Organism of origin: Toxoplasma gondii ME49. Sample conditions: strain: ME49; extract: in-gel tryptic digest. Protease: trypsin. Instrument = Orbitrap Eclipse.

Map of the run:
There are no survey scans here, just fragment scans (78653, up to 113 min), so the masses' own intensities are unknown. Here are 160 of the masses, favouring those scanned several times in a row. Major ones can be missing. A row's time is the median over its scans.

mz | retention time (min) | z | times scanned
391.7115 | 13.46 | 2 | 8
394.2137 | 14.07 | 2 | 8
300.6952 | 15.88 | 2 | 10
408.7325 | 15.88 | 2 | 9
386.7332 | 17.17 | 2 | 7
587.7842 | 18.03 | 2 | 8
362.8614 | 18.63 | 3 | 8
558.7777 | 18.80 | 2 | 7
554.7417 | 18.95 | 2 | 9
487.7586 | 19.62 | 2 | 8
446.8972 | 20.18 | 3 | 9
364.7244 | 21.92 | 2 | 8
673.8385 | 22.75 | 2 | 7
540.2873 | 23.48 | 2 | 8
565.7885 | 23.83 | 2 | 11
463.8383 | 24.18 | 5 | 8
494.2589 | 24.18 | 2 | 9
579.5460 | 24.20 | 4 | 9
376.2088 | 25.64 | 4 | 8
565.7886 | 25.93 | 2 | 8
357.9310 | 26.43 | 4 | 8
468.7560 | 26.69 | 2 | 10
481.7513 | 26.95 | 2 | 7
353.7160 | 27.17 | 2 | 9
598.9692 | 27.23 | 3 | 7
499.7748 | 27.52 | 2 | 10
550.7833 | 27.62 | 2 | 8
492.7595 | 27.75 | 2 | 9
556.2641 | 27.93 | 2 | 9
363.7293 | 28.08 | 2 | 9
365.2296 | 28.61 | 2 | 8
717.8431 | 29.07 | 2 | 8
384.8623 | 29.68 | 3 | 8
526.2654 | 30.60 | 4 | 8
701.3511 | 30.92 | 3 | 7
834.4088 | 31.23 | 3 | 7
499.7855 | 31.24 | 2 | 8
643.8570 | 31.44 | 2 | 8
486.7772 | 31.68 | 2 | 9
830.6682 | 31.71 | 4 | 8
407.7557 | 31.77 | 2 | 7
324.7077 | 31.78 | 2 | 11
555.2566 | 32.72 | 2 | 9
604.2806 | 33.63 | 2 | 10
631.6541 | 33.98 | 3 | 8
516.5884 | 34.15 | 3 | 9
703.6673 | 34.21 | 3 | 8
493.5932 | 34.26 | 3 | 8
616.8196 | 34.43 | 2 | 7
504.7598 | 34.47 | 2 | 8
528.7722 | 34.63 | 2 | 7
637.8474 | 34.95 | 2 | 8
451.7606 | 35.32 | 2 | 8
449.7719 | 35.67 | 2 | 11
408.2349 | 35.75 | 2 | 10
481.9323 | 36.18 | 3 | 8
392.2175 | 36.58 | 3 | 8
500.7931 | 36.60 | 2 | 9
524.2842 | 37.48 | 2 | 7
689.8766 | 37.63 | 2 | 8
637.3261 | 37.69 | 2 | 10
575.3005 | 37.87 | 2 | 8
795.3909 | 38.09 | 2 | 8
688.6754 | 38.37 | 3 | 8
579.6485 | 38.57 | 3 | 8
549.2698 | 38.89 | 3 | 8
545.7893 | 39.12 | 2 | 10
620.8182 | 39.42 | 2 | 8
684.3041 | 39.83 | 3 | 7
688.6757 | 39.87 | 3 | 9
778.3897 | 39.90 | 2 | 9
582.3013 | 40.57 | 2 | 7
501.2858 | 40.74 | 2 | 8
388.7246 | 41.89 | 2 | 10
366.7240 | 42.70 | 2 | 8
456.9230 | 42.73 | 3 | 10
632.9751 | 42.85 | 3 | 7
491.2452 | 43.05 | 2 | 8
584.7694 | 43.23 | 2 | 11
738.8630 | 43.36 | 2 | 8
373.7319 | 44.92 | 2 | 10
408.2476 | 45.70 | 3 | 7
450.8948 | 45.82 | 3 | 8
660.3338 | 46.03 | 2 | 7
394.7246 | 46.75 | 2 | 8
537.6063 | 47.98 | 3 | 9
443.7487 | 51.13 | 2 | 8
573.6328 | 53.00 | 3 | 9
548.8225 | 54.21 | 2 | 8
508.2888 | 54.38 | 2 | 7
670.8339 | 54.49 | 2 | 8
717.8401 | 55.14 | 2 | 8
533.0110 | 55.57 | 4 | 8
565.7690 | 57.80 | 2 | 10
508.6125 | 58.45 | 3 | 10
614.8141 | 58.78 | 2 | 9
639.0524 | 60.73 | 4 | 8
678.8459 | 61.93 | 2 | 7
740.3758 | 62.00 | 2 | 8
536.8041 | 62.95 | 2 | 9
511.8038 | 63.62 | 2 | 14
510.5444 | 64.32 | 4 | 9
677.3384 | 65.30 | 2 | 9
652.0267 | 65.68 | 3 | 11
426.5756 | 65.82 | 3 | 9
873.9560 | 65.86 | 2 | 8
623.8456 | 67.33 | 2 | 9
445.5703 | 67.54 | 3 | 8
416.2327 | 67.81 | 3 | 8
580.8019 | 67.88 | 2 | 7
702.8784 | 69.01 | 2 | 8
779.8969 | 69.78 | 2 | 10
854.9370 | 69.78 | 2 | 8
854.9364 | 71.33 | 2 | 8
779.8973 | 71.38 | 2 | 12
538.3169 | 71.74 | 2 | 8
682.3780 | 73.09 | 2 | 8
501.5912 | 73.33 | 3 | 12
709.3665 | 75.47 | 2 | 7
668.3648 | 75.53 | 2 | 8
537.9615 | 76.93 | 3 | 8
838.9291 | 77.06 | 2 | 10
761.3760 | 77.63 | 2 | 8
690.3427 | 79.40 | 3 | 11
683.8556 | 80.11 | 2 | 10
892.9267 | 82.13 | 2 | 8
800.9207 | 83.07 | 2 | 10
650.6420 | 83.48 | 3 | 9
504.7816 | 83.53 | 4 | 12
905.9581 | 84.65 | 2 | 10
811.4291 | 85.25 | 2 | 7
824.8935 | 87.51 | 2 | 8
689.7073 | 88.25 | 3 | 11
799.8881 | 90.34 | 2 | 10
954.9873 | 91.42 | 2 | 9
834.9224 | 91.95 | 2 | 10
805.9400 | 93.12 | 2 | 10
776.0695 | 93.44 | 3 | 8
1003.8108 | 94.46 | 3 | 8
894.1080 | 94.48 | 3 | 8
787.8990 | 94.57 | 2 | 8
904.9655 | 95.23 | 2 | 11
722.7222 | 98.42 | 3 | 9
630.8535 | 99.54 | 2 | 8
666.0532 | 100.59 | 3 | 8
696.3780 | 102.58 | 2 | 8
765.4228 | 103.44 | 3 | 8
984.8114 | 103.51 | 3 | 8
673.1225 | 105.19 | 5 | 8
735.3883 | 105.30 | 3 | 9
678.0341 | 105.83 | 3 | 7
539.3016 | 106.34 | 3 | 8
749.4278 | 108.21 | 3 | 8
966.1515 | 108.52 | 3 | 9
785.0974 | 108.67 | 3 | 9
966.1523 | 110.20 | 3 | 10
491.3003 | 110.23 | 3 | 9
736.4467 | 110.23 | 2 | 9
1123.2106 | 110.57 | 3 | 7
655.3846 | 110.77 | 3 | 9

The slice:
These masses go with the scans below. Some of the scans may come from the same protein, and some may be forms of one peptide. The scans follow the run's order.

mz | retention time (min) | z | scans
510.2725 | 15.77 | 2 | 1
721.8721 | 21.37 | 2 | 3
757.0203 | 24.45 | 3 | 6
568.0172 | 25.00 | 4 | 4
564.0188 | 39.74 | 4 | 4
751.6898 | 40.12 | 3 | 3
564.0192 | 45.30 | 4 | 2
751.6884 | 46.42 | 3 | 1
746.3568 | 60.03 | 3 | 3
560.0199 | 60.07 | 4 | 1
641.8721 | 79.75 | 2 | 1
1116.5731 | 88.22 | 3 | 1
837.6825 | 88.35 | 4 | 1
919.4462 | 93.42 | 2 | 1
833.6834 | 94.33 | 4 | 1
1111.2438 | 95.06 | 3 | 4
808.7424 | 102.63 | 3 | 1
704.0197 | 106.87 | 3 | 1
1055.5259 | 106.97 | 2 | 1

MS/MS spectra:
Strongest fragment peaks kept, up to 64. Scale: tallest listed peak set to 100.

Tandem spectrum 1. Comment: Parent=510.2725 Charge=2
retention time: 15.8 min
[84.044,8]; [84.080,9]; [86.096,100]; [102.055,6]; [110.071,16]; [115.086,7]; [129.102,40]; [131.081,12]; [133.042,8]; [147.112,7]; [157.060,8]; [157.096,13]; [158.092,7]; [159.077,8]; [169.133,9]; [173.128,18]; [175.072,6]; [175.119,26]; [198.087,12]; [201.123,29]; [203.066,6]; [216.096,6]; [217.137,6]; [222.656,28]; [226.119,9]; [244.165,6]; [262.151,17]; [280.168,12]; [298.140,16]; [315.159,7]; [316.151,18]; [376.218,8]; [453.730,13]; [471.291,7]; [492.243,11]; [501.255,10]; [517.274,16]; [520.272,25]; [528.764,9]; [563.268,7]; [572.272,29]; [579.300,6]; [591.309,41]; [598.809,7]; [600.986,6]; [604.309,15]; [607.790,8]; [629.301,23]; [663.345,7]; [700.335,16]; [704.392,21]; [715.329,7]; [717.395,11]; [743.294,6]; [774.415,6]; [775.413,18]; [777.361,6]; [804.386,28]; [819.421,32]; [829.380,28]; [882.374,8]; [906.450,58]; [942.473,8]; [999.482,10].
Hits:
1. ISDIAGSTQK - 99%
Fragment matches: {"Imm-L/I": 86.10, "y9": 906.45, "y6": 591.31, "y1-H2O": 129.10, "y8": 819.42, "b2": 201.12, "y5": 520.27, "y7": 704.39, "a2": 173.13, "b3": 316.15, "b3-H2O": 298.14, "y9 2+": 453.73, "internal AGS-H2O": 198.09, "Imm-K-NH3": 84.08, "Imm-Q-NH3": 84.04, "y3": 376.22, "y1": 147.11, "internal AGS": 216.10}

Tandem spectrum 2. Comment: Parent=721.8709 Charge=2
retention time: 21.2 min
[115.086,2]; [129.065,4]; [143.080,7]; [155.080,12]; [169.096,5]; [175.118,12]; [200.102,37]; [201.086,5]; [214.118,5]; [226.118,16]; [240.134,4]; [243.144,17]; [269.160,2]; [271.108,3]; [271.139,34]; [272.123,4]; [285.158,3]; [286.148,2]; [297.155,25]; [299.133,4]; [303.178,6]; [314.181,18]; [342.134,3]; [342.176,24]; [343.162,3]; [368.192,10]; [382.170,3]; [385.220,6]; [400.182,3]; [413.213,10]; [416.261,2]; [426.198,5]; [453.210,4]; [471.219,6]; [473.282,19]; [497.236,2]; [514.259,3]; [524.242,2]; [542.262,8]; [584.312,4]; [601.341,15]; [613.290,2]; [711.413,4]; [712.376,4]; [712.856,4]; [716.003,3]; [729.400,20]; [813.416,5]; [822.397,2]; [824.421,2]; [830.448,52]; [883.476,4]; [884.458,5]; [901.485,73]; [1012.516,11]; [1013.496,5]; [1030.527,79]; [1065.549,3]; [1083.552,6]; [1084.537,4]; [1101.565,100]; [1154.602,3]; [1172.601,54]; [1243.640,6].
Hits:
1. AGAAAAEATQQGLQR - 99%
Fragment matches: {"y10": 1101.57, "y9": 1030.53, "y8": 901.49, "y11": 1172.60, "y7": 830.45, "b3": 200.10, "b4": 271.14, "b5": 342.18, "y6": 729.40, "y4": 473.28, "a5": 314.18, "a4": 243.14, "y5": 601.34, "y1": 175.12, "y9-H2O": 1012.52, "b6": 413.21, "b7": 542.26, "internal AA": 143.08, "y12": 1243.64, "y2": 303.18, "y10-H2O": 1083.55, "a6": 385.22, "internal AAA": 214.12, "internal AE": 201.09, "y9-NH3": 1013.50, "y8-NH3": 884.46, "y7-NH3": 813.42, "b2": 129.07, "y10-NH3": 1084.54, "internal AAE": 272.12, "y8-H2O": 883.48, "y5-NH3": 584.31, "y6-NH3": 712.38, "a7": 514.26, "internal AAAE": 343.16, "internal AAAA": 285.16, "b7-H2O": 524.24, "y3": 416.26, "internal AA-CO": 115.09, "b8": 613.29, "y2-NH3": 286.15}

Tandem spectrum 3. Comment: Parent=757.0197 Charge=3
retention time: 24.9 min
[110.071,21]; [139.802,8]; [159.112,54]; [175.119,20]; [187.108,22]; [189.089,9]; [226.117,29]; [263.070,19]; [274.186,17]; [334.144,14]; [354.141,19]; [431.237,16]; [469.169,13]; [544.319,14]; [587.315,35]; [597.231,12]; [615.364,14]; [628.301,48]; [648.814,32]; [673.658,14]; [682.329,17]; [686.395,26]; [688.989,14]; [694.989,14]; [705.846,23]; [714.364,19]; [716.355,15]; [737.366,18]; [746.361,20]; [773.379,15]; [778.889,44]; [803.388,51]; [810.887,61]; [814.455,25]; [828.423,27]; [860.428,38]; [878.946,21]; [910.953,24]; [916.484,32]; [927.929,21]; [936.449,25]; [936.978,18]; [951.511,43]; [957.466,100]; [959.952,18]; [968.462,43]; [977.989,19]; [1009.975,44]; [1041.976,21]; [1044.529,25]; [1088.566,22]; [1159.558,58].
Hits:
1. SVM[Oxidation]DTVEQM[Oxidation]QHHQAAIAANR - 99%
Fragment matches: {"y14 2+": 810.89, "a2": 159.11, "y14-CH4SO 2+": 778.89, "y18-CH4SO 2+": 1009.98, "y9": 951.51, "y17 2+": 968.46, "y15 2+": 860.43, "y15-CH4SO 2+": 828.42, "y7": 686.40, "y8": 814.46, "y16 2+": 910.95, "b2": 187.11, "y10": 1088.57, "Imm-H": 110.07, "y16-CH4SO 2+": 878.95, "y18 2+": 1041.98, "y1": 175.12, "y13 2+": 746.36, "y13-CH4SO 2+": 714.36, "y17-NH3 2+": 959.95, "y12 2+": 682.33, "y4": 431.24, "y6": 615.36, "y5": 544.32, "b3": 334.14, "y18 3+": 694.99}

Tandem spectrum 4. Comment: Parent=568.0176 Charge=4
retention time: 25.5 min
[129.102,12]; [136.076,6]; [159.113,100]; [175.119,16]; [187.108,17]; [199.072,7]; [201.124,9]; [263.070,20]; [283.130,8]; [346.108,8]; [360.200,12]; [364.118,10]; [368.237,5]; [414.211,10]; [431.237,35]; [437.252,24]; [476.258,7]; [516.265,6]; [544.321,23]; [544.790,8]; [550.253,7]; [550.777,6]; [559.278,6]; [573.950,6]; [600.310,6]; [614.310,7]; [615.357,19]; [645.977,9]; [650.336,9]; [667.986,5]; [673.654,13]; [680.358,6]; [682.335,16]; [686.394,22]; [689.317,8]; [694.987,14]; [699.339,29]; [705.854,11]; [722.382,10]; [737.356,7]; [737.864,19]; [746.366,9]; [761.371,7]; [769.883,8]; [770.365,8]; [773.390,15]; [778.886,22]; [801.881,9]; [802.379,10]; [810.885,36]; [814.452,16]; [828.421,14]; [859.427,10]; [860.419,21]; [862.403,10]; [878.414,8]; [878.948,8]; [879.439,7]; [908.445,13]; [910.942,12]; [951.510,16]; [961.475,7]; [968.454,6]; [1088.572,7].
The same neutral mass as scan 3, in a different charge state. Shared peaks include that scan's y10, y12 2+, y13 2+, y14 2+, y15 2+, y16 2+, y17 2+ and y18 3+.
Hits:
1. SVM[Oxidation]DTVEQM[Oxidation]QHHQAAIAANR - 99%
Fragment matches: {"a2": 159.11, "y14 2+": 810.89, "y4": 431.24, "y5": 544.32, "y7": 686.39, "y14-CH4SO 2+": 778.89, "y15 2+": 860.42, "internal M[Oxidation]D": 263.07, "y6": 615.36, "b2": 187.11, "y1": 175.12, "y9": 951.51, "y8": 814.45, "y12 2+": 682.34, "y18 3+": 694.99, "y15-CH4SO 2+": 828.42, "y3": 360.20, "y16 2+": 910.94, "y14-NH3 2+": 802.38, "internal M[Oxidation]DT": 364.12, "y4-NH3": 414.21, "y14-H2O 2+": 801.88, "y17 3+": 645.98, "y12-CH4SO 2+": 650.34, "y13 2+": 746.37, "internal TV": 201.12, "y10 2+": 544.79, "internal M[Oxidation]DT-H2O": 346.11, "y16-CH4SO 2+": 878.95, "y9 2+": 476.26, "y10": 1088.57, "y11-NH3 2+": 600.31, "y17 2+": 968.45, "y15 3+": 573.95}

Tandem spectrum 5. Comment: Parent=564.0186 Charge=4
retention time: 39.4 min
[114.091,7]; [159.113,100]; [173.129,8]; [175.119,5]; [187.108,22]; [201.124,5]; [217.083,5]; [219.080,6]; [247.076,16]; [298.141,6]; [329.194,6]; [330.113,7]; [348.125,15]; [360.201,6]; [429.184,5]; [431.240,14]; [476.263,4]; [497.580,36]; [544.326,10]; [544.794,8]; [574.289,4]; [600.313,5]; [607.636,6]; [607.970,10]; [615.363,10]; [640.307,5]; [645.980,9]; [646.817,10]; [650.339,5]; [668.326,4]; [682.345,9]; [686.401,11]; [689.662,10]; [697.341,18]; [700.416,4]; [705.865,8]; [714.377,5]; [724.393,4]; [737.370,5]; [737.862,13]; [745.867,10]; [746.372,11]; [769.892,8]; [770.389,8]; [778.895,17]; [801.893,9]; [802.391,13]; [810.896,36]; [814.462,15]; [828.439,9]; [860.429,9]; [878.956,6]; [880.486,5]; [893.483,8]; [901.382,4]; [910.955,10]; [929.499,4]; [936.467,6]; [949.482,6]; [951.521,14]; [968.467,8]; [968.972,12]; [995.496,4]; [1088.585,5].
Relative to scan 3, this peptide measures about 15.99 Da lighter. The peaks in common include scan 3's y9, y10, y12 2+, y13 2+, y14 2+, y15 2+, y16 2+ and y17 2+. Shifted by that mass, divided by the ion's charge: that scan's y18 3+ to 689.66.
Hits:
1. SVMDTVEQM[Oxidation]QHHQAAIAANR - 99%
Fragment matches: {"a2": 159.11, "y14 2+": 810.90, "b2": 187.11, "y14-CH4SO 2+": 778.90, "internal MD": 247.08, "internal MDT": 348.13, "y8": 814.46, "y4": 431.24, "y9": 951.52, "y13-NH3 2+": 737.86, "y14-H2O 2+ 13C": 802.39, "y17 2+ 13C": 968.97, "y7": 686.40, "y13 2+": 746.37, "y16 2+": 910.96, "y18 3+": 689.66, "y6": 615.36, "y5": 544.33, "y16 3+ 13C": 607.97, "y12 2+": 682.35, "y14-H2O 2+": 801.89, "y15 2+": 860.43, "y17 3+": 645.98, "internal TV-CO": 173.13, "y10 2+": 544.79, "y17 2+": 968.47, "internal MDT-H2O": 330.11, "y16 3+": 607.64, "y3": 360.20, "y17-CH4SO 2+": 936.47, "y16-CH4SO 2+": 878.96, "internal MD-CO": 219.08, "y11-NH3 2+": 600.31, "internal DT": 217.08, "internal TV": 201.12, "y10": 1088.59, "y12-CH4SO 2+": 650.34, "y1": 175.12, "y13-CH4SO 2+": 714.38, "y9 2+": 476.26}

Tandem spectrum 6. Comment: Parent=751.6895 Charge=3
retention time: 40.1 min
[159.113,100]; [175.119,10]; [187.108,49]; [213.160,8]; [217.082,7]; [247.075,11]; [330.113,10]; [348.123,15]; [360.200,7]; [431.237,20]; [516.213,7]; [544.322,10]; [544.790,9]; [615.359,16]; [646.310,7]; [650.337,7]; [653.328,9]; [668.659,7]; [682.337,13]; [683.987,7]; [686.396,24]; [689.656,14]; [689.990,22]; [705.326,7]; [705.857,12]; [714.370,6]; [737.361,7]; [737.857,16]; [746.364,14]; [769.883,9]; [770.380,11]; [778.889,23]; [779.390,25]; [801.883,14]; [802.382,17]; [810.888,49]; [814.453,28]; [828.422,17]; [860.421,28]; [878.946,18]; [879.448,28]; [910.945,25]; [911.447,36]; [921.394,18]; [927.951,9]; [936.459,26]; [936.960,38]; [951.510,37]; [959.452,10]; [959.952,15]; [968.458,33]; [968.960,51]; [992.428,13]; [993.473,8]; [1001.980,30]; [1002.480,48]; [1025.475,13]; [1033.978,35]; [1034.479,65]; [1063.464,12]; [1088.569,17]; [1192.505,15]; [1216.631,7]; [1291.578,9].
The same neutral mass as scan 5, in a different charge state. Recurring here: that scan's y10 2+, y12 2+, y13 2+, y14 2+, y15 2+, y16 2+, y17 2+ and y18 3+.
Hits:
1. SVMDTVEQM[Oxidation]QHHQAAIAANR - 99%
Fragment matches: {"a2": 159.11, "y18 2+ 13C": 1034.48, "y17 2+ 13C": 968.96, "y14 2+": 810.89, "b2": 187.11, "y18-CH4SO 2+ 13C": 1002.48, "y17-CH4SO 2+ 13C": 936.96, "y9": 951.51, "y16 2+ 13C": 911.45, "y18 2+": 1033.98, "y17 2+": 968.46, "y18-CH4SO 2+": 1001.98, "y16-CH4SO 2+ 13C": 879.45, "y15 2+": 860.42, "y8": 814.45, "y17-CH4SO 2+": 936.46, "y16 2+": 910.95, "y14-CH4SO 2+ 13C": 779.39, "y7": 686.40, "y14-CH4SO 2+": 778.89, "y18 3+ 13C": 689.99, "y4": 431.24, "y16-CH4SO 2+": 878.95, "y14-H2O 2+ 13C": 802.38, "y10": 1088.57, "y15-CH4SO 2+": 828.42, "y13-NH3 2+": 737.86, "y6": 615.36, "y17-NH3 2+": 959.95, "internal MDT": 348.12, "y18 3+": 689.66, "y14-H2O 2+": 801.88, "y13 2+": 746.36, "y18-NH3 2+": 1025.48, "y12 2+": 682.34, "internal MD": 247.08, "y1": 175.12, "y5": 544.32, "internal MDT-H2O": 330.11, "y17-H2O 2+": 959.45, "y10 2+": 544.79, "y3": 360.20, "y12-CH4SO 2+": 650.34, "y11": 1216.63, "internal DT": 217.08, "b5-H2O": 516.21, "y13-CH4SO 2+": 714.37}

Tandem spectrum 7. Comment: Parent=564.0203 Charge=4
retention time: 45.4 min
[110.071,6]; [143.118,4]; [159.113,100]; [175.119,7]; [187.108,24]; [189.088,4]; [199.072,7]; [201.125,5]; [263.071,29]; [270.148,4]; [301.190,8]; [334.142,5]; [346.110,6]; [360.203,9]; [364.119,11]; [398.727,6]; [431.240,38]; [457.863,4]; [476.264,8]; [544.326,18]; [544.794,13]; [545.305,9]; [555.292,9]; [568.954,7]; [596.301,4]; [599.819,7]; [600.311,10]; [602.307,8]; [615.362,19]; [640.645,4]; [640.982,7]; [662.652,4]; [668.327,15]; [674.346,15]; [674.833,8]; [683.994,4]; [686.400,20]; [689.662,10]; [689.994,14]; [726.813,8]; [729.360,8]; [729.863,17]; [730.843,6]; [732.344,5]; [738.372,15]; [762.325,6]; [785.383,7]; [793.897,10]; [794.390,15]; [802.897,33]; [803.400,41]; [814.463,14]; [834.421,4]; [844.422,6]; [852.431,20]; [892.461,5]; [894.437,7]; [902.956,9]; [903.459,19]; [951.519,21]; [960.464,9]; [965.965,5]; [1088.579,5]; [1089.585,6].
Same neutral mass as scan 6, at another charge, but 5 min later. A modification may sit on another residue here, which would move the fragments between the two sites. The peaks in common include that scan's y5, y6, y7, y8, y9, y10, y10 2+ and y18 3+.
Hits:
1. SVM[Oxidation]DTVEQMQHHQAAIAANR - 99%
Fragment matches: {"a2": 159.11, "y14 2+ 13C": 803.40, "y4": 431.24, "y14 2+": 802.90, "internal M[Oxidation]D": 263.07, "b2": 187.11, "y9": 951.52, "y15 2+": 852.43, "y7": 686.40, "y16 2+ 13C": 903.46, "y6": 615.36, "y5": 544.33, "y13-NH3 2+": 729.86, "y14-NH3 2+": 794.39, "y13 2+": 738.37, "y12 2+": 674.35, "y18 3+ 13C": 689.99, "y8": 814.46, "y10 2+": 544.79, "internal M[Oxidation]DT": 364.12, "y14-H2O 2+": 793.90, "y11-NH3 2+": 600.31, "y18 3+": 689.66, "y16 2+": 902.96, "y3": 360.20, "y17 2+": 960.46, "y9 2+": 476.26, "y16 3+": 602.31, "y1": 175.12, "y16-NH3 2+": 894.44, "y17 3+ 13C": 640.98, "internal M[Oxidation]DT-H2O": 346.11, "Imm-H": 110.07, "y10 13C": 1089.59, "y10": 1088.58, "internal TV": 201.13, "b3": 334.14, "y17 3+": 640.65, "b3-CH4SO": 270.15}

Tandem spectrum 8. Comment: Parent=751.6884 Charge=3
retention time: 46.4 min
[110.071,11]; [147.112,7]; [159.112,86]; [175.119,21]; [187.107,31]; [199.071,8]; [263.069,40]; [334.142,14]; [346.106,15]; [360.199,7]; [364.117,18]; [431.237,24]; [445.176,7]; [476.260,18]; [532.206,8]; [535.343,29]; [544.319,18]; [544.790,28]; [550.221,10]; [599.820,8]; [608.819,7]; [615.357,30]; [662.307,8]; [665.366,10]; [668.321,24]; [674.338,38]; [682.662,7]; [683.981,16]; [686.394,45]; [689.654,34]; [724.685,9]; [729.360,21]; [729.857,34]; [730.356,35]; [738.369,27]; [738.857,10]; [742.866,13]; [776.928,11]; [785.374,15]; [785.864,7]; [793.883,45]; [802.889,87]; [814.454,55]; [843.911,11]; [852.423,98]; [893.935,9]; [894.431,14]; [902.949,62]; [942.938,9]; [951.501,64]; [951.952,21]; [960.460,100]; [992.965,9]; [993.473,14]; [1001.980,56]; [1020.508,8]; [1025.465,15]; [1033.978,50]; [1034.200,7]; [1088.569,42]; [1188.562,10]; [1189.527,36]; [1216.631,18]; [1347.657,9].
Same neutral mass as scan 5, at another charge, but 7 min later. A modification may sit on another residue here, which would move the fragments between the two sites. The peaks in common include that scan's y5, y6, y7, y8, y9 2+, y10, y10 2+ and y18 3+.
Hits:
1. SVM[Oxidation]DTVEQMQHHQAAIAANR - 99%
Fragment matches: {"y17 2+": 960.46, "y15 2+": 852.42, "y14 2+": 802.89, "a2": 159.11, "y16 2+": 902.95, "y18-CH4SO 2+": 1001.98, "y8": 814.45, "y18 2+": 1033.98, "y7": 686.39, "y14-H2O 2+": 793.88, "y10": 1088.57, "internal M[Oxidation]D": 263.07, "y12 2+": 674.34, "p-CH4SO 3+": 730.36, "y13-NH3 2+": 729.86, "y18 3+": 689.65, "b2": 187.11, "y6": 615.36, "y10 2+": 544.79, "y13 2+": 738.37, "y4": 431.24, "y17-NH3 2+": 951.95, "y1": 175.12, "y5": 544.32, "y9 2+": 476.26, "internal M[Oxidation]DT": 364.12, "y11": 1216.63, "internal M[Oxidation]DT-H2O": 346.11, "y18-NH3 2+": 1025.47, "y16-NH3 2+": 894.43, "b3": 334.14, "y15-NH3 2+": 843.91, "Imm-H": 110.07, "b5": 550.22, "y12": 1347.66, "y16-H2O 2+": 893.94, "b5-H2O": 532.21, "y11 2+": 608.82, "y3": 360.20}

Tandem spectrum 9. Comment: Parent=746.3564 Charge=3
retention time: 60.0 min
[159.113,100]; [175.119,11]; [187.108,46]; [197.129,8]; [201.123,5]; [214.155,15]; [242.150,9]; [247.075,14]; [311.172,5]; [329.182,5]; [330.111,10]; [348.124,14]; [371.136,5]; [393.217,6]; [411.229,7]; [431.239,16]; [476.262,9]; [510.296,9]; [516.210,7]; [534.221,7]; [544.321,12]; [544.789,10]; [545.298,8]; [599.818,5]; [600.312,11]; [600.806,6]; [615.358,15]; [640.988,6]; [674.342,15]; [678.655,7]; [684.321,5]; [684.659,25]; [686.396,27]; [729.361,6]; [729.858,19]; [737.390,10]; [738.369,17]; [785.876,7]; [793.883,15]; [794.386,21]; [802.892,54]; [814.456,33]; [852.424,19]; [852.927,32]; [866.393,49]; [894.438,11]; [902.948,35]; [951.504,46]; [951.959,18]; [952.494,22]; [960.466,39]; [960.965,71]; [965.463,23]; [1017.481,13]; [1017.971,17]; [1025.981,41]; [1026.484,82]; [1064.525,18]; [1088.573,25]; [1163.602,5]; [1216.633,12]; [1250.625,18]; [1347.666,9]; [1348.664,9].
Relative to scan 8, the neutral mass is about 16.00 Da lighter. The peaks in common include that scan's y11, y12, y12 2+, y13 2+, y14 2+, y15 2+, y16 2+ and y17 2+. Moved by the same mass, divided by the ion's charge: scan 8's b5 to 534.22, y18 2+ to 1025.98, y18 3+ to 684.32.
Hits:
1. SVMDTVEQMQHHQAAIAANR - 99%
Fragment matches: {"a2": 159.11, "y18 2+ 13C": 1026.48, "y17 2+ 13C": 960.97, "y14 2+": 802.89, "b2": 187.11, "y9": 951.50, "y18 2+": 1025.98, "y17 2+": 960.47, "y16 2+": 902.95, "y8": 814.46, "y15 2+ 13C": 852.93, "y7": 686.40, "y10": 1088.57, "y14-NH3 2+": 794.39, "y13-NH3 2+": 729.86, "y15 2+": 852.42, "y17-NH3 2+": 951.96, "y13 2+": 738.37, "y4": 431.24, "y14-H2O 2+": 793.88, "y6": 615.36, "y12 2+": 674.34, "internal MDT": 348.12, "internal MD": 247.08, "y18-NH3 2+": 1017.48, "y5": 544.32, "y11": 1216.63, "y1": 175.12, "y16-NH3 2+": 894.44, "y11-NH3 2+": 600.31, "internal MDT-H2O": 330.11, "y10 2+": 544.79, "y9 2+": 476.26, "y12 13C": 1348.66, "y12": 1347.67, "b5": 534.22, "b5-H2O": 516.21, "y18 3+": 684.32, "internal TV": 201.12}

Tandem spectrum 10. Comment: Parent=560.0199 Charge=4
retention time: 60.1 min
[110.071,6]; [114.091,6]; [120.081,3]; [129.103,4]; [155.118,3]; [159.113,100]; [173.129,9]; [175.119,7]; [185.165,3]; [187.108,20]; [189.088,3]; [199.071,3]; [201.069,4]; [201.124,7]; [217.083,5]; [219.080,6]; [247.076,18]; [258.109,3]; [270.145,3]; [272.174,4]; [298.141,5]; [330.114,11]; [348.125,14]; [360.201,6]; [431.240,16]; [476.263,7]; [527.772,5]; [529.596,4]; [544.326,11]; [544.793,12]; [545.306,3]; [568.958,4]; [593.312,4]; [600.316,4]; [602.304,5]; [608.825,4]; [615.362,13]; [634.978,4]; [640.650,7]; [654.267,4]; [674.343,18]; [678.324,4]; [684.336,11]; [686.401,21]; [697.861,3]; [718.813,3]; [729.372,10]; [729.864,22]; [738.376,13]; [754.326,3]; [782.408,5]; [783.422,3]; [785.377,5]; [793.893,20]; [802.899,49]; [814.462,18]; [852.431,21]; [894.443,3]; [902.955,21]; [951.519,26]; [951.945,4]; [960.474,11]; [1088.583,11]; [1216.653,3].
The same neutral mass as scan 9, in a different charge state and at about the same time. Recurring here: that scan's y11, y12 2+, y13 2+, y14 2+, y15 2+, y16 2+, y17 2+ and y18 3+.
Hits:
1. SVMDTVEQMQHHQAAIAANR - 99%
Fragment matches: {"a2": 159.11, "y14 2+": 802.90, "y9": 951.52, "y13-NH3 2+": 729.86, "y16 2+": 902.96, "y7": 686.40, "y15 2+": 852.43, "b2": 187.11, "y14-H2O 2+": 793.89, "internal MD": 247.08, "y12 2+": 674.34, "y8": 814.46, "y4": 431.24, "internal MDT": 348.13, "y13 2+": 738.38, "y6": 615.36, "y10 2+": 544.79, "y17 2+": 960.47, "y5": 544.33, "y10": 1088.58, "y18 3+": 684.34, "internal MDT-H2O": 330.11, "internal TV-CO": 173.13, "internal TV": 201.12, "y17 3+": 640.65, "y9 2+": 476.26, "y1": 175.12, "y3": 360.20, "Imm-H": 110.07, "internal MD-CO": 219.08, "internal DT": 217.08, "y16 3+": 602.30, "y11 2+": 608.83, "y11-NH3 2+": 600.32, "y17-NH3 2+": 951.95, "internal DT-CO": 189.09, "internal DT-H2O": 199.07, "internal EQ": 258.11, "y11": 1216.65, "y16-NH3 2+": 894.44}

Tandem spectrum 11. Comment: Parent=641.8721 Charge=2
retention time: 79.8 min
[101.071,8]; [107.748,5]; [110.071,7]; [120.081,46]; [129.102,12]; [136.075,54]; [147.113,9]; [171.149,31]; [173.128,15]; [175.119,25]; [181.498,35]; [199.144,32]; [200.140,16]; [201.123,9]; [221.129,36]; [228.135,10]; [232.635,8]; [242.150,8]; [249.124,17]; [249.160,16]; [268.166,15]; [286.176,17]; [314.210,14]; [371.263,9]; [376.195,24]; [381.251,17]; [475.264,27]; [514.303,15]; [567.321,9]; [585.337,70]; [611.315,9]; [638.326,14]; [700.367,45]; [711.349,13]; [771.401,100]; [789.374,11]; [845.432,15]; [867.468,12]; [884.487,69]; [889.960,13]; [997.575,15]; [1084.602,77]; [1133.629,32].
Hits:
1. VVSLLADAPELR - 99%
Fragment matches: {"y7": 771.40, "y10": 1084.60, "y5": 585.34, "y8": 884.49, "y6": 700.37, "b2": 199.14, "a2": 171.15, "y1": 175.12, "b4-H2O": 381.25, "b3": 286.18, "b3-H2O": 268.17, "y9": 997.58, "y4": 514.30, "internal SL-CO": 173.13, "internal SLL": 314.21, "y8-NH3": 867.47, "y5-H2O": 567.32, "internal SL": 201.12}

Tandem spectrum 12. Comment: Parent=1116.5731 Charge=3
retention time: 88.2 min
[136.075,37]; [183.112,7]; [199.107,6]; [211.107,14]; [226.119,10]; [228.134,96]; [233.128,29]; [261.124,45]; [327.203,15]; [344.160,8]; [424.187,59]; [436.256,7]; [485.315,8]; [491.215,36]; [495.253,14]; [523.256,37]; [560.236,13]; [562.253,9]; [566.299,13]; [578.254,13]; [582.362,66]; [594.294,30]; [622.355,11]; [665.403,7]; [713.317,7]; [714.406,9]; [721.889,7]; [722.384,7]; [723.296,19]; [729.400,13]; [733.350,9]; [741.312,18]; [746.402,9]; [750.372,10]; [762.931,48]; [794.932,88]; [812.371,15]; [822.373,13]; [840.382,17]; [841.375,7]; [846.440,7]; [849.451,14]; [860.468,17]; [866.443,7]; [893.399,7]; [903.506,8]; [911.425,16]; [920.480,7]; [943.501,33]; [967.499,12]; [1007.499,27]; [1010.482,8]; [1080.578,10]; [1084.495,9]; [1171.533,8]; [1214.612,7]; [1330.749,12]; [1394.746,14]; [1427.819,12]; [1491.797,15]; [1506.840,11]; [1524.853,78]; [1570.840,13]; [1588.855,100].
Hits:
1. INVPYYVAPTYESYVPPGGTVITHM[Oxidation]PPQIK - 90%
Fragment matches: {"y15": 1588.86, "b2": 228.13, "y15 2+": 794.93, "y15-CH4SO": 1524.85, "y5": 582.36, "internal PYY": 424.19, "y15-CH4SO 2+": 762.93, "internal PY": 261.12, "internal VPYY": 523.26, "Imm-Y": 136.08, "internal PTYE": 491.22, "internal PYYVA": 594.29, "internal PY-CO": 233.13, "internal PTYESY": 741.31, "y14": 1491.80, "b3": 327.20, "b2-NH3": 211.11, "y13": 1394.75, "b7": 849.45, "y6": 729.40, "y15-H2O": 1570.84, "y8": 967.50, "y13-CH4SO": 1330.75, "internal PQ": 226.12, "b6": 750.37, "y9": 1080.58, "y14 2+": 746.40, "y14-CH4SO 2+": 714.41, "b6-NH3": 733.35, "y8-CH4SO": 903.51, "y4": 485.32, "a6": 722.38, "internal PPQI": 436.26, "b8": 920.48, "y22 2+": 1214.61, "y6-CH4SO": 665.40, "y7": 866.44, "internal PT": 199.11}

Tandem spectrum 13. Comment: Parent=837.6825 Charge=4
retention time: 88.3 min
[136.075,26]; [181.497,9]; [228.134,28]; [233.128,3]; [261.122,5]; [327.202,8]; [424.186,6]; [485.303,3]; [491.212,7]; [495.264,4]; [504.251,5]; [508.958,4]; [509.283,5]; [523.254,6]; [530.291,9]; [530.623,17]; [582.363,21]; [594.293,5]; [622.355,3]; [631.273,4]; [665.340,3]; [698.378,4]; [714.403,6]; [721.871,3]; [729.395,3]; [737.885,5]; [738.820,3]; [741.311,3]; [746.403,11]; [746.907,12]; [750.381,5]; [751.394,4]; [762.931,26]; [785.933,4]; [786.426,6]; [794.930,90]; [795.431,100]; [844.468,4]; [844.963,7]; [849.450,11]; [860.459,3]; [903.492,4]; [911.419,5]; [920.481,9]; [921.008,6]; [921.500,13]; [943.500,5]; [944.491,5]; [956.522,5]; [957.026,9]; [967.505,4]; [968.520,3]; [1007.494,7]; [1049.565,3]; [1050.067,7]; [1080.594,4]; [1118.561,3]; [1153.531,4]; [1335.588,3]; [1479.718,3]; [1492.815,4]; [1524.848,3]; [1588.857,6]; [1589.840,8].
Same neutral mass as scan 12, in a different charge state and at about the same time. Shared peaks include scan 12's y4, y5, y6, y8, y9, y14 2+, y15 and y15 2+.
Hits:
1. INVPYYVAPTYESYVPPGGTVITHM[Oxidation]PPQIK - 90%
Fragment matches: {"y15 2+ 13C": 795.43, "y15 2+": 794.93, "b2": 228.13, "y15-CH4SO 2+": 762.93, "Imm-Y": 136.08, "y5": 582.36, "y15 3+ 13C": 530.62, "y14 2+ 13C": 746.91, "y14 2+": 746.40, "b7": 849.45, "b8": 920.48, "y15 3+": 530.29, "b3": 327.20, "internal PTYE": 491.21, "y16 2+ 13C": 844.96, "internal PYY": 424.19, "y14-CH4SO 2+": 714.40, "y15-NH3 2+": 786.43, "internal VPYY": 523.25, "y15": 1588.86, "internal PYYVA": 594.29, "b6": 750.38, "internal PY": 261.12, "y14-NH3 2+": 737.89, "y8": 967.51, "y15-H2O 2+": 785.93, "y9": 1080.59, "y16 2+": 844.47, "y6": 729.40, "y15-CH4SO": 1524.85, "internal PY-CO": 233.13, "internal PTYESY": 741.31, "b13-H2O": 1479.72, "y4": 485.30}

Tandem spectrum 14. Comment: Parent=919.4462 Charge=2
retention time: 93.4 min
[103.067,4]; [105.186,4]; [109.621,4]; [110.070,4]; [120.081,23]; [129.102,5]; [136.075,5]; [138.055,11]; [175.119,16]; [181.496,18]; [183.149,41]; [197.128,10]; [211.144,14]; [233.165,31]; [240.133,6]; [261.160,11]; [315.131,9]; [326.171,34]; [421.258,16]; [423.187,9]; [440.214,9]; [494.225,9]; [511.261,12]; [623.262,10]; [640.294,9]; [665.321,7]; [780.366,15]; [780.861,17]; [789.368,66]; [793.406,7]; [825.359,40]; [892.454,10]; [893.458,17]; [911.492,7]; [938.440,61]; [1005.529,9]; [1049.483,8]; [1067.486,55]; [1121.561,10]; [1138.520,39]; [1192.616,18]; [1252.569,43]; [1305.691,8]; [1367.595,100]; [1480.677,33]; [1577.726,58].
Hits:
1. FLPLDNAELC[Carbamidomethyl]EDFVR - 99%
Fragment matches: {"y11": 1367.60, "y13 2+": 789.37, "y7": 938.44, "y13": 1577.73, "y8": 1067.49, "y10": 1252.57, "internal LP-CO": 183.15, "y6": 825.36, "y9": 1138.52, "internal PLD": 326.17, "y12": 1480.68, "a2": 233.17, "Imm-F": 120.08, "y13-NH3 2+": 780.86, "y3": 421.26, "y1": 175.12, "y13-H2O 2+": 780.37, "internal LP": 211.14, "b2": 261.16, "internal NAE": 315.13, "internal PLDNAE": 640.29, "internal PLDN": 440.21, "y8-H2O": 1049.48, "y5": 665.32}

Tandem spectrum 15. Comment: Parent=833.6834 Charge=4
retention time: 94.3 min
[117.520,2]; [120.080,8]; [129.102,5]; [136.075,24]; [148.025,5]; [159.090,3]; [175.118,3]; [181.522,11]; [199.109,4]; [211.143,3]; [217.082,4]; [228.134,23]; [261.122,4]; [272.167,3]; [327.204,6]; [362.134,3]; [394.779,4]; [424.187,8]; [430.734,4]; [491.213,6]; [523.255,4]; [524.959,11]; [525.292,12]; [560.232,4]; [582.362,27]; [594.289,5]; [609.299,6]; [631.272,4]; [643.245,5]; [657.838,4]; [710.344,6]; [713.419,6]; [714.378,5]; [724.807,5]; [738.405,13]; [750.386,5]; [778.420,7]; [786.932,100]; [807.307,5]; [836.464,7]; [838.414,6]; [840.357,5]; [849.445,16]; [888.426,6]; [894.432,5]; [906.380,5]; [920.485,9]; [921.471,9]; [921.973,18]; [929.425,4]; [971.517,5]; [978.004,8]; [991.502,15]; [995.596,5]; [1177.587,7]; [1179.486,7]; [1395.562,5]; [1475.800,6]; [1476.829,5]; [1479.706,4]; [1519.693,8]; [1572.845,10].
Compared with scan 12, this peptide measures about 15.99 Da lighter. Shared peaks include scan 12's b2, b3, b6, b7, b8 and y5. Shifted by that mass, divided by the ion's charge: scan 12's y14 to 1475.80, y14 2+ to 738.41, y15 to 1572.85, y15 2+ to 786.93.
Hits:
1. INVPYYVAPTYESYVPPGGTVITHMPPQIK - 90%
Fragment matches: {"y15 2+": 786.93, "y5": 582.36, "Imm-Y": 136.08, "b2": 228.13, "b7": 849.45, "y14 2+": 738.41, "y15 3+ 13C": 525.29, "y15 3+": 524.96, "y15": 1572.85, "b8": 920.49, "internal PYY": 424.19, "y15-NH3 2+": 778.42, "y16 2+": 836.46, "y14": 1475.80, "internal PTYE": 491.21, "b3": 327.20, "internal PYYVA": 594.29, "b6": 750.39, "y1-H2O": 129.10, "internal PY": 261.12, "b13-H2O": 1479.71, "internal VPYY": 523.26, "internal PT": 199.11, "internal ES": 217.08}

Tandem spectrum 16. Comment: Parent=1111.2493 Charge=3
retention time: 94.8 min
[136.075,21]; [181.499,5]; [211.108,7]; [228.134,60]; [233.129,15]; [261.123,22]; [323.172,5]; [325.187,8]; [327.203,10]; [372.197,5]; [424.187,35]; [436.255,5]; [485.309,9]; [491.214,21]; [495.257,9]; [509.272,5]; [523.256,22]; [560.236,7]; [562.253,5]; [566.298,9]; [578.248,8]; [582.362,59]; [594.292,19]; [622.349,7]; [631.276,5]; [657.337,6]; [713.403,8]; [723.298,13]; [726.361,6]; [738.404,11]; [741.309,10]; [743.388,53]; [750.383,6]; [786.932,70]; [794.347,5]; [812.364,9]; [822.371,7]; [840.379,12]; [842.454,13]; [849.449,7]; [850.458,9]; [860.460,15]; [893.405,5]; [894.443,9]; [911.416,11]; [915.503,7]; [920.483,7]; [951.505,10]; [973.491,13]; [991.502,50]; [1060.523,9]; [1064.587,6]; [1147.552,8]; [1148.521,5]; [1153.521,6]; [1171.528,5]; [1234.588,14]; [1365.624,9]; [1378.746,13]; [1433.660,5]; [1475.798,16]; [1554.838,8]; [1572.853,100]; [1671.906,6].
The same neutral mass as scan 15, in a different charge state and at about the same time. Recurring here: scan 15's b6, b7, b8, y5, y14, y14 2+, y15 and y15 2+.
Hits:
1. INVPYYVAPTYESYVPPGGTVITHMPPQIK - 90%
Fragment matches: {"y15": 1572.85, "y15 2+": 786.93, "b2": 228.13, "y5": 582.36, "internal PYY": 424.19, "internal PY": 261.12, "internal VPYY": 523.26, "Imm-Y": 136.08, "internal PTYE": 491.21, "internal PYYVA": 594.29, "y14": 1475.80, "internal PY-CO": 233.13, "y13": 1378.75, "y14 2+": 738.40, "b3": 327.20, "internal PTYESY": 741.31, "y8": 951.51, "y4": 485.31, "y7": 850.46, "internal PTYES": 578.25, "y6": 713.40, "y15-H2O": 1554.84, "b8": 920.48, "b7": 849.45, "b2-NH3": 211.11, "b6": 750.38, "y9": 1064.59, "y16": 1671.91, "internal PPGGTV": 509.27, "internal PPQ": 323.17, "internal PPQI": 436.26}

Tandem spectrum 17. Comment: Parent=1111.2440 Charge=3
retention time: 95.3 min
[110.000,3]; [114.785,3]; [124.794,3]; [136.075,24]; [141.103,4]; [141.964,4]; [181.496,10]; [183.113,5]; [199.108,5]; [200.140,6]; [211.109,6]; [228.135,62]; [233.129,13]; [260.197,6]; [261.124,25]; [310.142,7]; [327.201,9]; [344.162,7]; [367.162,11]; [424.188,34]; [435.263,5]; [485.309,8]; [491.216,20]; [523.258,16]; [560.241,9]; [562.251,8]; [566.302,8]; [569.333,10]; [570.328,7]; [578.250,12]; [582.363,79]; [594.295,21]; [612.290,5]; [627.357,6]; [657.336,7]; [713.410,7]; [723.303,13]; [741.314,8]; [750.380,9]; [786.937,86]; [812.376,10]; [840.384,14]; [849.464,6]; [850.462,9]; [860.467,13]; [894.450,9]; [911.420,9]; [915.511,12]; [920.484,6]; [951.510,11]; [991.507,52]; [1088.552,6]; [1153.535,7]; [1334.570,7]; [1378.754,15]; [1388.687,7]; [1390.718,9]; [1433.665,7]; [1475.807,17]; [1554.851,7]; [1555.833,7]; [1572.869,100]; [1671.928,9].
The same neutral mass as scan 15, at another charge. Shared peaks include scan 15's b3, b6, b7, b8, y5, y14, y15 and y15 2+.
Hits:
1. INVPYYVAPTYESYVPPGGTVITHMPPQIK - 99%
Fragment matches: {"y15": 1572.87, "y15 2+": 786.94, "y5": 582.36, "b2": 228.14, "internal PYY": 424.19, "internal PY": 261.12, "Imm-Y": 136.08, "internal PYYVA": 594.30, "internal PTYE": 491.22, "y14": 1475.81, "internal VPYY": 523.26, "y13": 1378.75, "internal PY-CO": 233.13, "internal PTYES": 578.25, "y8": 951.51, "b6": 750.38, "y7": 850.46, "b3": 327.20, "y16": 1671.93, "internal PTYESY": 741.31, "y4": 485.31, "y6": 713.41, "y15-H2O": 1554.85, "y15-NH3": 1555.83, "y2": 260.20, "b8": 920.48, "b7": 849.46, "b2-NH3": 211.11, "a2": 200.14, "internal PT": 199.11}

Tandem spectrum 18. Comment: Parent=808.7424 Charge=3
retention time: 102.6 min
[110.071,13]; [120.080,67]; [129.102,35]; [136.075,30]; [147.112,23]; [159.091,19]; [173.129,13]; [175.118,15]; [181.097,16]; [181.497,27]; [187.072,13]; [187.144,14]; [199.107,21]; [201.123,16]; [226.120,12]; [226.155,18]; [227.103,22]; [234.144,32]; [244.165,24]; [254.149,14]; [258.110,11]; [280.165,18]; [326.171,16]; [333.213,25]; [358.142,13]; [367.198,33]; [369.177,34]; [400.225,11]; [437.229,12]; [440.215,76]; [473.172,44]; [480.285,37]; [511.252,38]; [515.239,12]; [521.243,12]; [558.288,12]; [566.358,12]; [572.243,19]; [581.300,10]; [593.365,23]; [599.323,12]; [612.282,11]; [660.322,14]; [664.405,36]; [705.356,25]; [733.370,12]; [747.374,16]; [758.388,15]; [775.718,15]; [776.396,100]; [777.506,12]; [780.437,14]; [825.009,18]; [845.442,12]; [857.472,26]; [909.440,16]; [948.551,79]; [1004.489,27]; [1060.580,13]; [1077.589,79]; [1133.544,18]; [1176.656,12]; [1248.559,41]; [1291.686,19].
Hits:
1. AKAESAFAPMEDVEGNLALFVSK - 99%
Fragment matches: {"b8": 776.40, "y9": 948.55, "y10": 1077.59, "Imm-F": 120.08, "internal PMED": 473.17, "b12": 1248.56, "y4": 480.29, "y6": 664.41, "y1-H2O": 129.10, "y2": 234.14, "b10": 1004.49, "y3": 333.21, "b7": 705.36, "y5": 593.37, "y1": 147.11, "y12": 1291.69, "b11": 1133.54, "b8-H2O": 758.39, "b3-NH3": 254.15, "internal EG": 187.07, "y10-NH3": 1060.58, "internal PME": 358.14, "y11": 1176.66, "b9 2+": 437.23, "b6": 558.29, "b4": 400.23}

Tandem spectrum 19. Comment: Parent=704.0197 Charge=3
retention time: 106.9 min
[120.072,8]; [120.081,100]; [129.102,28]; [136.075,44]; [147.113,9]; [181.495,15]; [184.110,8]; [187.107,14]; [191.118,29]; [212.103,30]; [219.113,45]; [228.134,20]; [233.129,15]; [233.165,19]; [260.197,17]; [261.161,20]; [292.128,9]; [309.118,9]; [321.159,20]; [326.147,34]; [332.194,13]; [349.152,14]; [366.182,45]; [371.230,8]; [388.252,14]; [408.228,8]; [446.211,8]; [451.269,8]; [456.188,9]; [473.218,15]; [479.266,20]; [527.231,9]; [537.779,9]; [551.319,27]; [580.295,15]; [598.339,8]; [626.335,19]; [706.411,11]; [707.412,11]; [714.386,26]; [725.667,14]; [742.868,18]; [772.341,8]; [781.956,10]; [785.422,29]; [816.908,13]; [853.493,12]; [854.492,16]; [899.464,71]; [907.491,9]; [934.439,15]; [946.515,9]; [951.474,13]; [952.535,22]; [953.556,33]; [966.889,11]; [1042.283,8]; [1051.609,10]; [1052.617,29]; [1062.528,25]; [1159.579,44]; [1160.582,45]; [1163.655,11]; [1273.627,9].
Hits:
1. FAFLFPNNPYNAYYQLK - 99%
Fragment matches: {"Imm-F": 120.08, "y7": 899.46, "y9 13C": 1160.58, "b3": 366.18, "b2": 219.11, "y9": 1159.58, "Imm-Y": 136.08, "internal PNN": 326.15, "internal PN": 212.10, "y6": 785.42, "a2": 191.12, "y1-H2O": 129.10, "y4": 551.32, "y5": 714.39, "y8": 1062.53, "b4": 479.27, "internal FL": 261.16, "internal FL-CO": 233.17, "b5": 626.34, "y12 2+": 742.87, "y2": 260.20, "internal FPNN": 473.22, "y9 2+": 580.30, "b8-NH3": 934.44, "y3": 388.25, "internal YNA": 349.15, "b8": 951.47, "internal AFL": 332.19, "y1": 147.11, "internal YQ": 292.13, "y10": 1273.63, "a5": 598.34, "internal FLF": 408.23, "internal PN-CO": 184.11, "y3-NH3": 371.23, "a4": 451.27}

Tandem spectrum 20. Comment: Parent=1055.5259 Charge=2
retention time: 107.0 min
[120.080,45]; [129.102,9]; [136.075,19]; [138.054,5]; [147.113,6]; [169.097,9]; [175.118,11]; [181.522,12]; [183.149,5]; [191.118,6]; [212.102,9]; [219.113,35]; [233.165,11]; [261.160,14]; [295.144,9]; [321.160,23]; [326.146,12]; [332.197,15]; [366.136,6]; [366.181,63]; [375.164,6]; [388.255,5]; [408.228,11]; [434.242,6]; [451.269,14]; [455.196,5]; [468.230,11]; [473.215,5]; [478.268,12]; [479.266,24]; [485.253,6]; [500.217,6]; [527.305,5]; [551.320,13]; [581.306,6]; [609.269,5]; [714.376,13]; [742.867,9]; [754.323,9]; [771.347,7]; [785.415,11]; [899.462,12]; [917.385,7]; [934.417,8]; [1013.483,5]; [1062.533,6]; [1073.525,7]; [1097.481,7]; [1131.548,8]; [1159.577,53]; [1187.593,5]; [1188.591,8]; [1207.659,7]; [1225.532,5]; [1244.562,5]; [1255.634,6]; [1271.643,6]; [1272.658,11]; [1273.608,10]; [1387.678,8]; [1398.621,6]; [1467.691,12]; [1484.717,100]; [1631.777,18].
The same neutral mass as scan 19, in a different charge state and at about the same time. The peaks in common include that scan's y4, y5, y6, y7, y8, y9, y10 and y12 2+.
Hits:
1. FAFLFPNNPYNAYYQLK - 99%
Fragment matches: {"y12": 1484.72, "b3": 366.18, "y9": 1159.58, "Imm-F": 120.08, "b2": 219.11, "b4": 479.27, "Imm-Y": 136.08, "y13": 1631.78, "internal AFL": 332.20, "internal FL": 261.16, "a4": 451.27, "y5": 714.38, "y4": 551.32, "internal PNN": 326.15, "y12-NH3": 1467.69, "y7": 899.46, "internal FLF": 408.23, "y6": 785.42, "internal FL-CO": 233.17, "y10": 1273.61, "y12 2+": 742.87, "y1-H2O": 129.10, "internal PN": 212.10, "y11": 1387.68, "a2": 191.12, "y1": 147.11, "y8": 1062.53, "internal NPY": 375.16, "y3": 388.26, "internal PYNAY": 609.27, "internal FPNN": 473.22, "internal YYQ": 455.20}

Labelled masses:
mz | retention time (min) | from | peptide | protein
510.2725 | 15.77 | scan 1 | ISDIAGSTQK | Surp module domain-containing protein (A0A125YJ10)
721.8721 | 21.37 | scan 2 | AGAAAAEATQQGLQR | Surp module domain-containing protein (A0A125YJ10)
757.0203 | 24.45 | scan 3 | SVM[Oxidation]DTVEQM[Oxidation]QHHQAAIAANR | Uncharacterized protein (A0A125YVX5)
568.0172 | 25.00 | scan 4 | SVM[Oxidation]DTVEQM[Oxidation]QHHQAAIAANR | Uncharacterized protein (A0A125YVX5)
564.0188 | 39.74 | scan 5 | SVMDTVEQM[Oxidation]QHHQAAIAANR | Uncharacterized protein (A0A125YVX5)
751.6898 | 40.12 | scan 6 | SVMDTVEQM[Oxidation]QHHQAAIAANR | Uncharacterized protein (A0A125YVX5)
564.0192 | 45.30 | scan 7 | SVM[Oxidation]DTVEQMQHHQAAIAANR | Uncharacterized protein (A0A125YVX5)
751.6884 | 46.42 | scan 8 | SVM[Oxidation]DTVEQMQHHQAAIAANR | Uncharacterized protein (A0A125YVX5)
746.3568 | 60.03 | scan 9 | SVMDTVEQMQHHQAAIAANR | Uncharacterized protein (A0A125YVX5)
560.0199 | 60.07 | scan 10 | SVMDTVEQMQHHQAAIAANR | Uncharacterized protein (A0A125YVX5)
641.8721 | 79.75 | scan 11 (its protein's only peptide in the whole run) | VVSLLADAPELR | Uncharacterized protein (S8EVS1) (rests on one peptide)
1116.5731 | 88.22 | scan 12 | INVPYYVAPTYESYVPPGGTVITHM[Oxidation]PPQIK | Uncharacterized protein (A0A125YVX5)
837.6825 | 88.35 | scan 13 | INVPYYVAPTYESYVPPGGTVITHM[Oxidation]PPQIK | Uncharacterized protein (A0A125YVX5)
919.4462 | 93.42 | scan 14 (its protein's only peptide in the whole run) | FLPLDNAELC[Carbamidomethyl]EDFVR | Uncharacterized protein (S8GPB1) (rests on one peptide)
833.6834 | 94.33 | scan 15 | INVPYYVAPTYESYVPPGGTVITHMPPQIK | Uncharacterized protein (A0A125YVX5)
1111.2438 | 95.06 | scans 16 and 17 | INVPYYVAPTYESYVPPGGTVITHMPPQIK | Uncharacterized protein (A0A125YVX5)
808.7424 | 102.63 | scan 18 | AKAESAFAPMEDVEGNLALFVSK | Surp module domain-containing protein (A0A125YJ10)
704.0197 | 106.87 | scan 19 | FAFLFPNNPYNAYYQLK | Surp module domain-containing protein (A0A125YJ10)
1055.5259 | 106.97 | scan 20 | FAFLFPNNPYNAYYQLK | Surp module domain-containing protein (A0A125YJ10)

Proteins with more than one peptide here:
- Scans 1, 2, 18, 19 and 20: 4 peptides of Surp module domain-containing protein (TGME49_246500, A0A125YJ10). These scans cover residues 72-88, 223-232, 422-436 and 473-495 of its 658 residues.
- Scans 3, 4, 5, 6, 7, 8, 9, 10, 12, 13, 15, 16 and 17: 2 peptides of Uncharacterized protein (TGME49_236950, A0A125YVX5). These scans cover residues 13-32 and 72-101 of its 112 residues.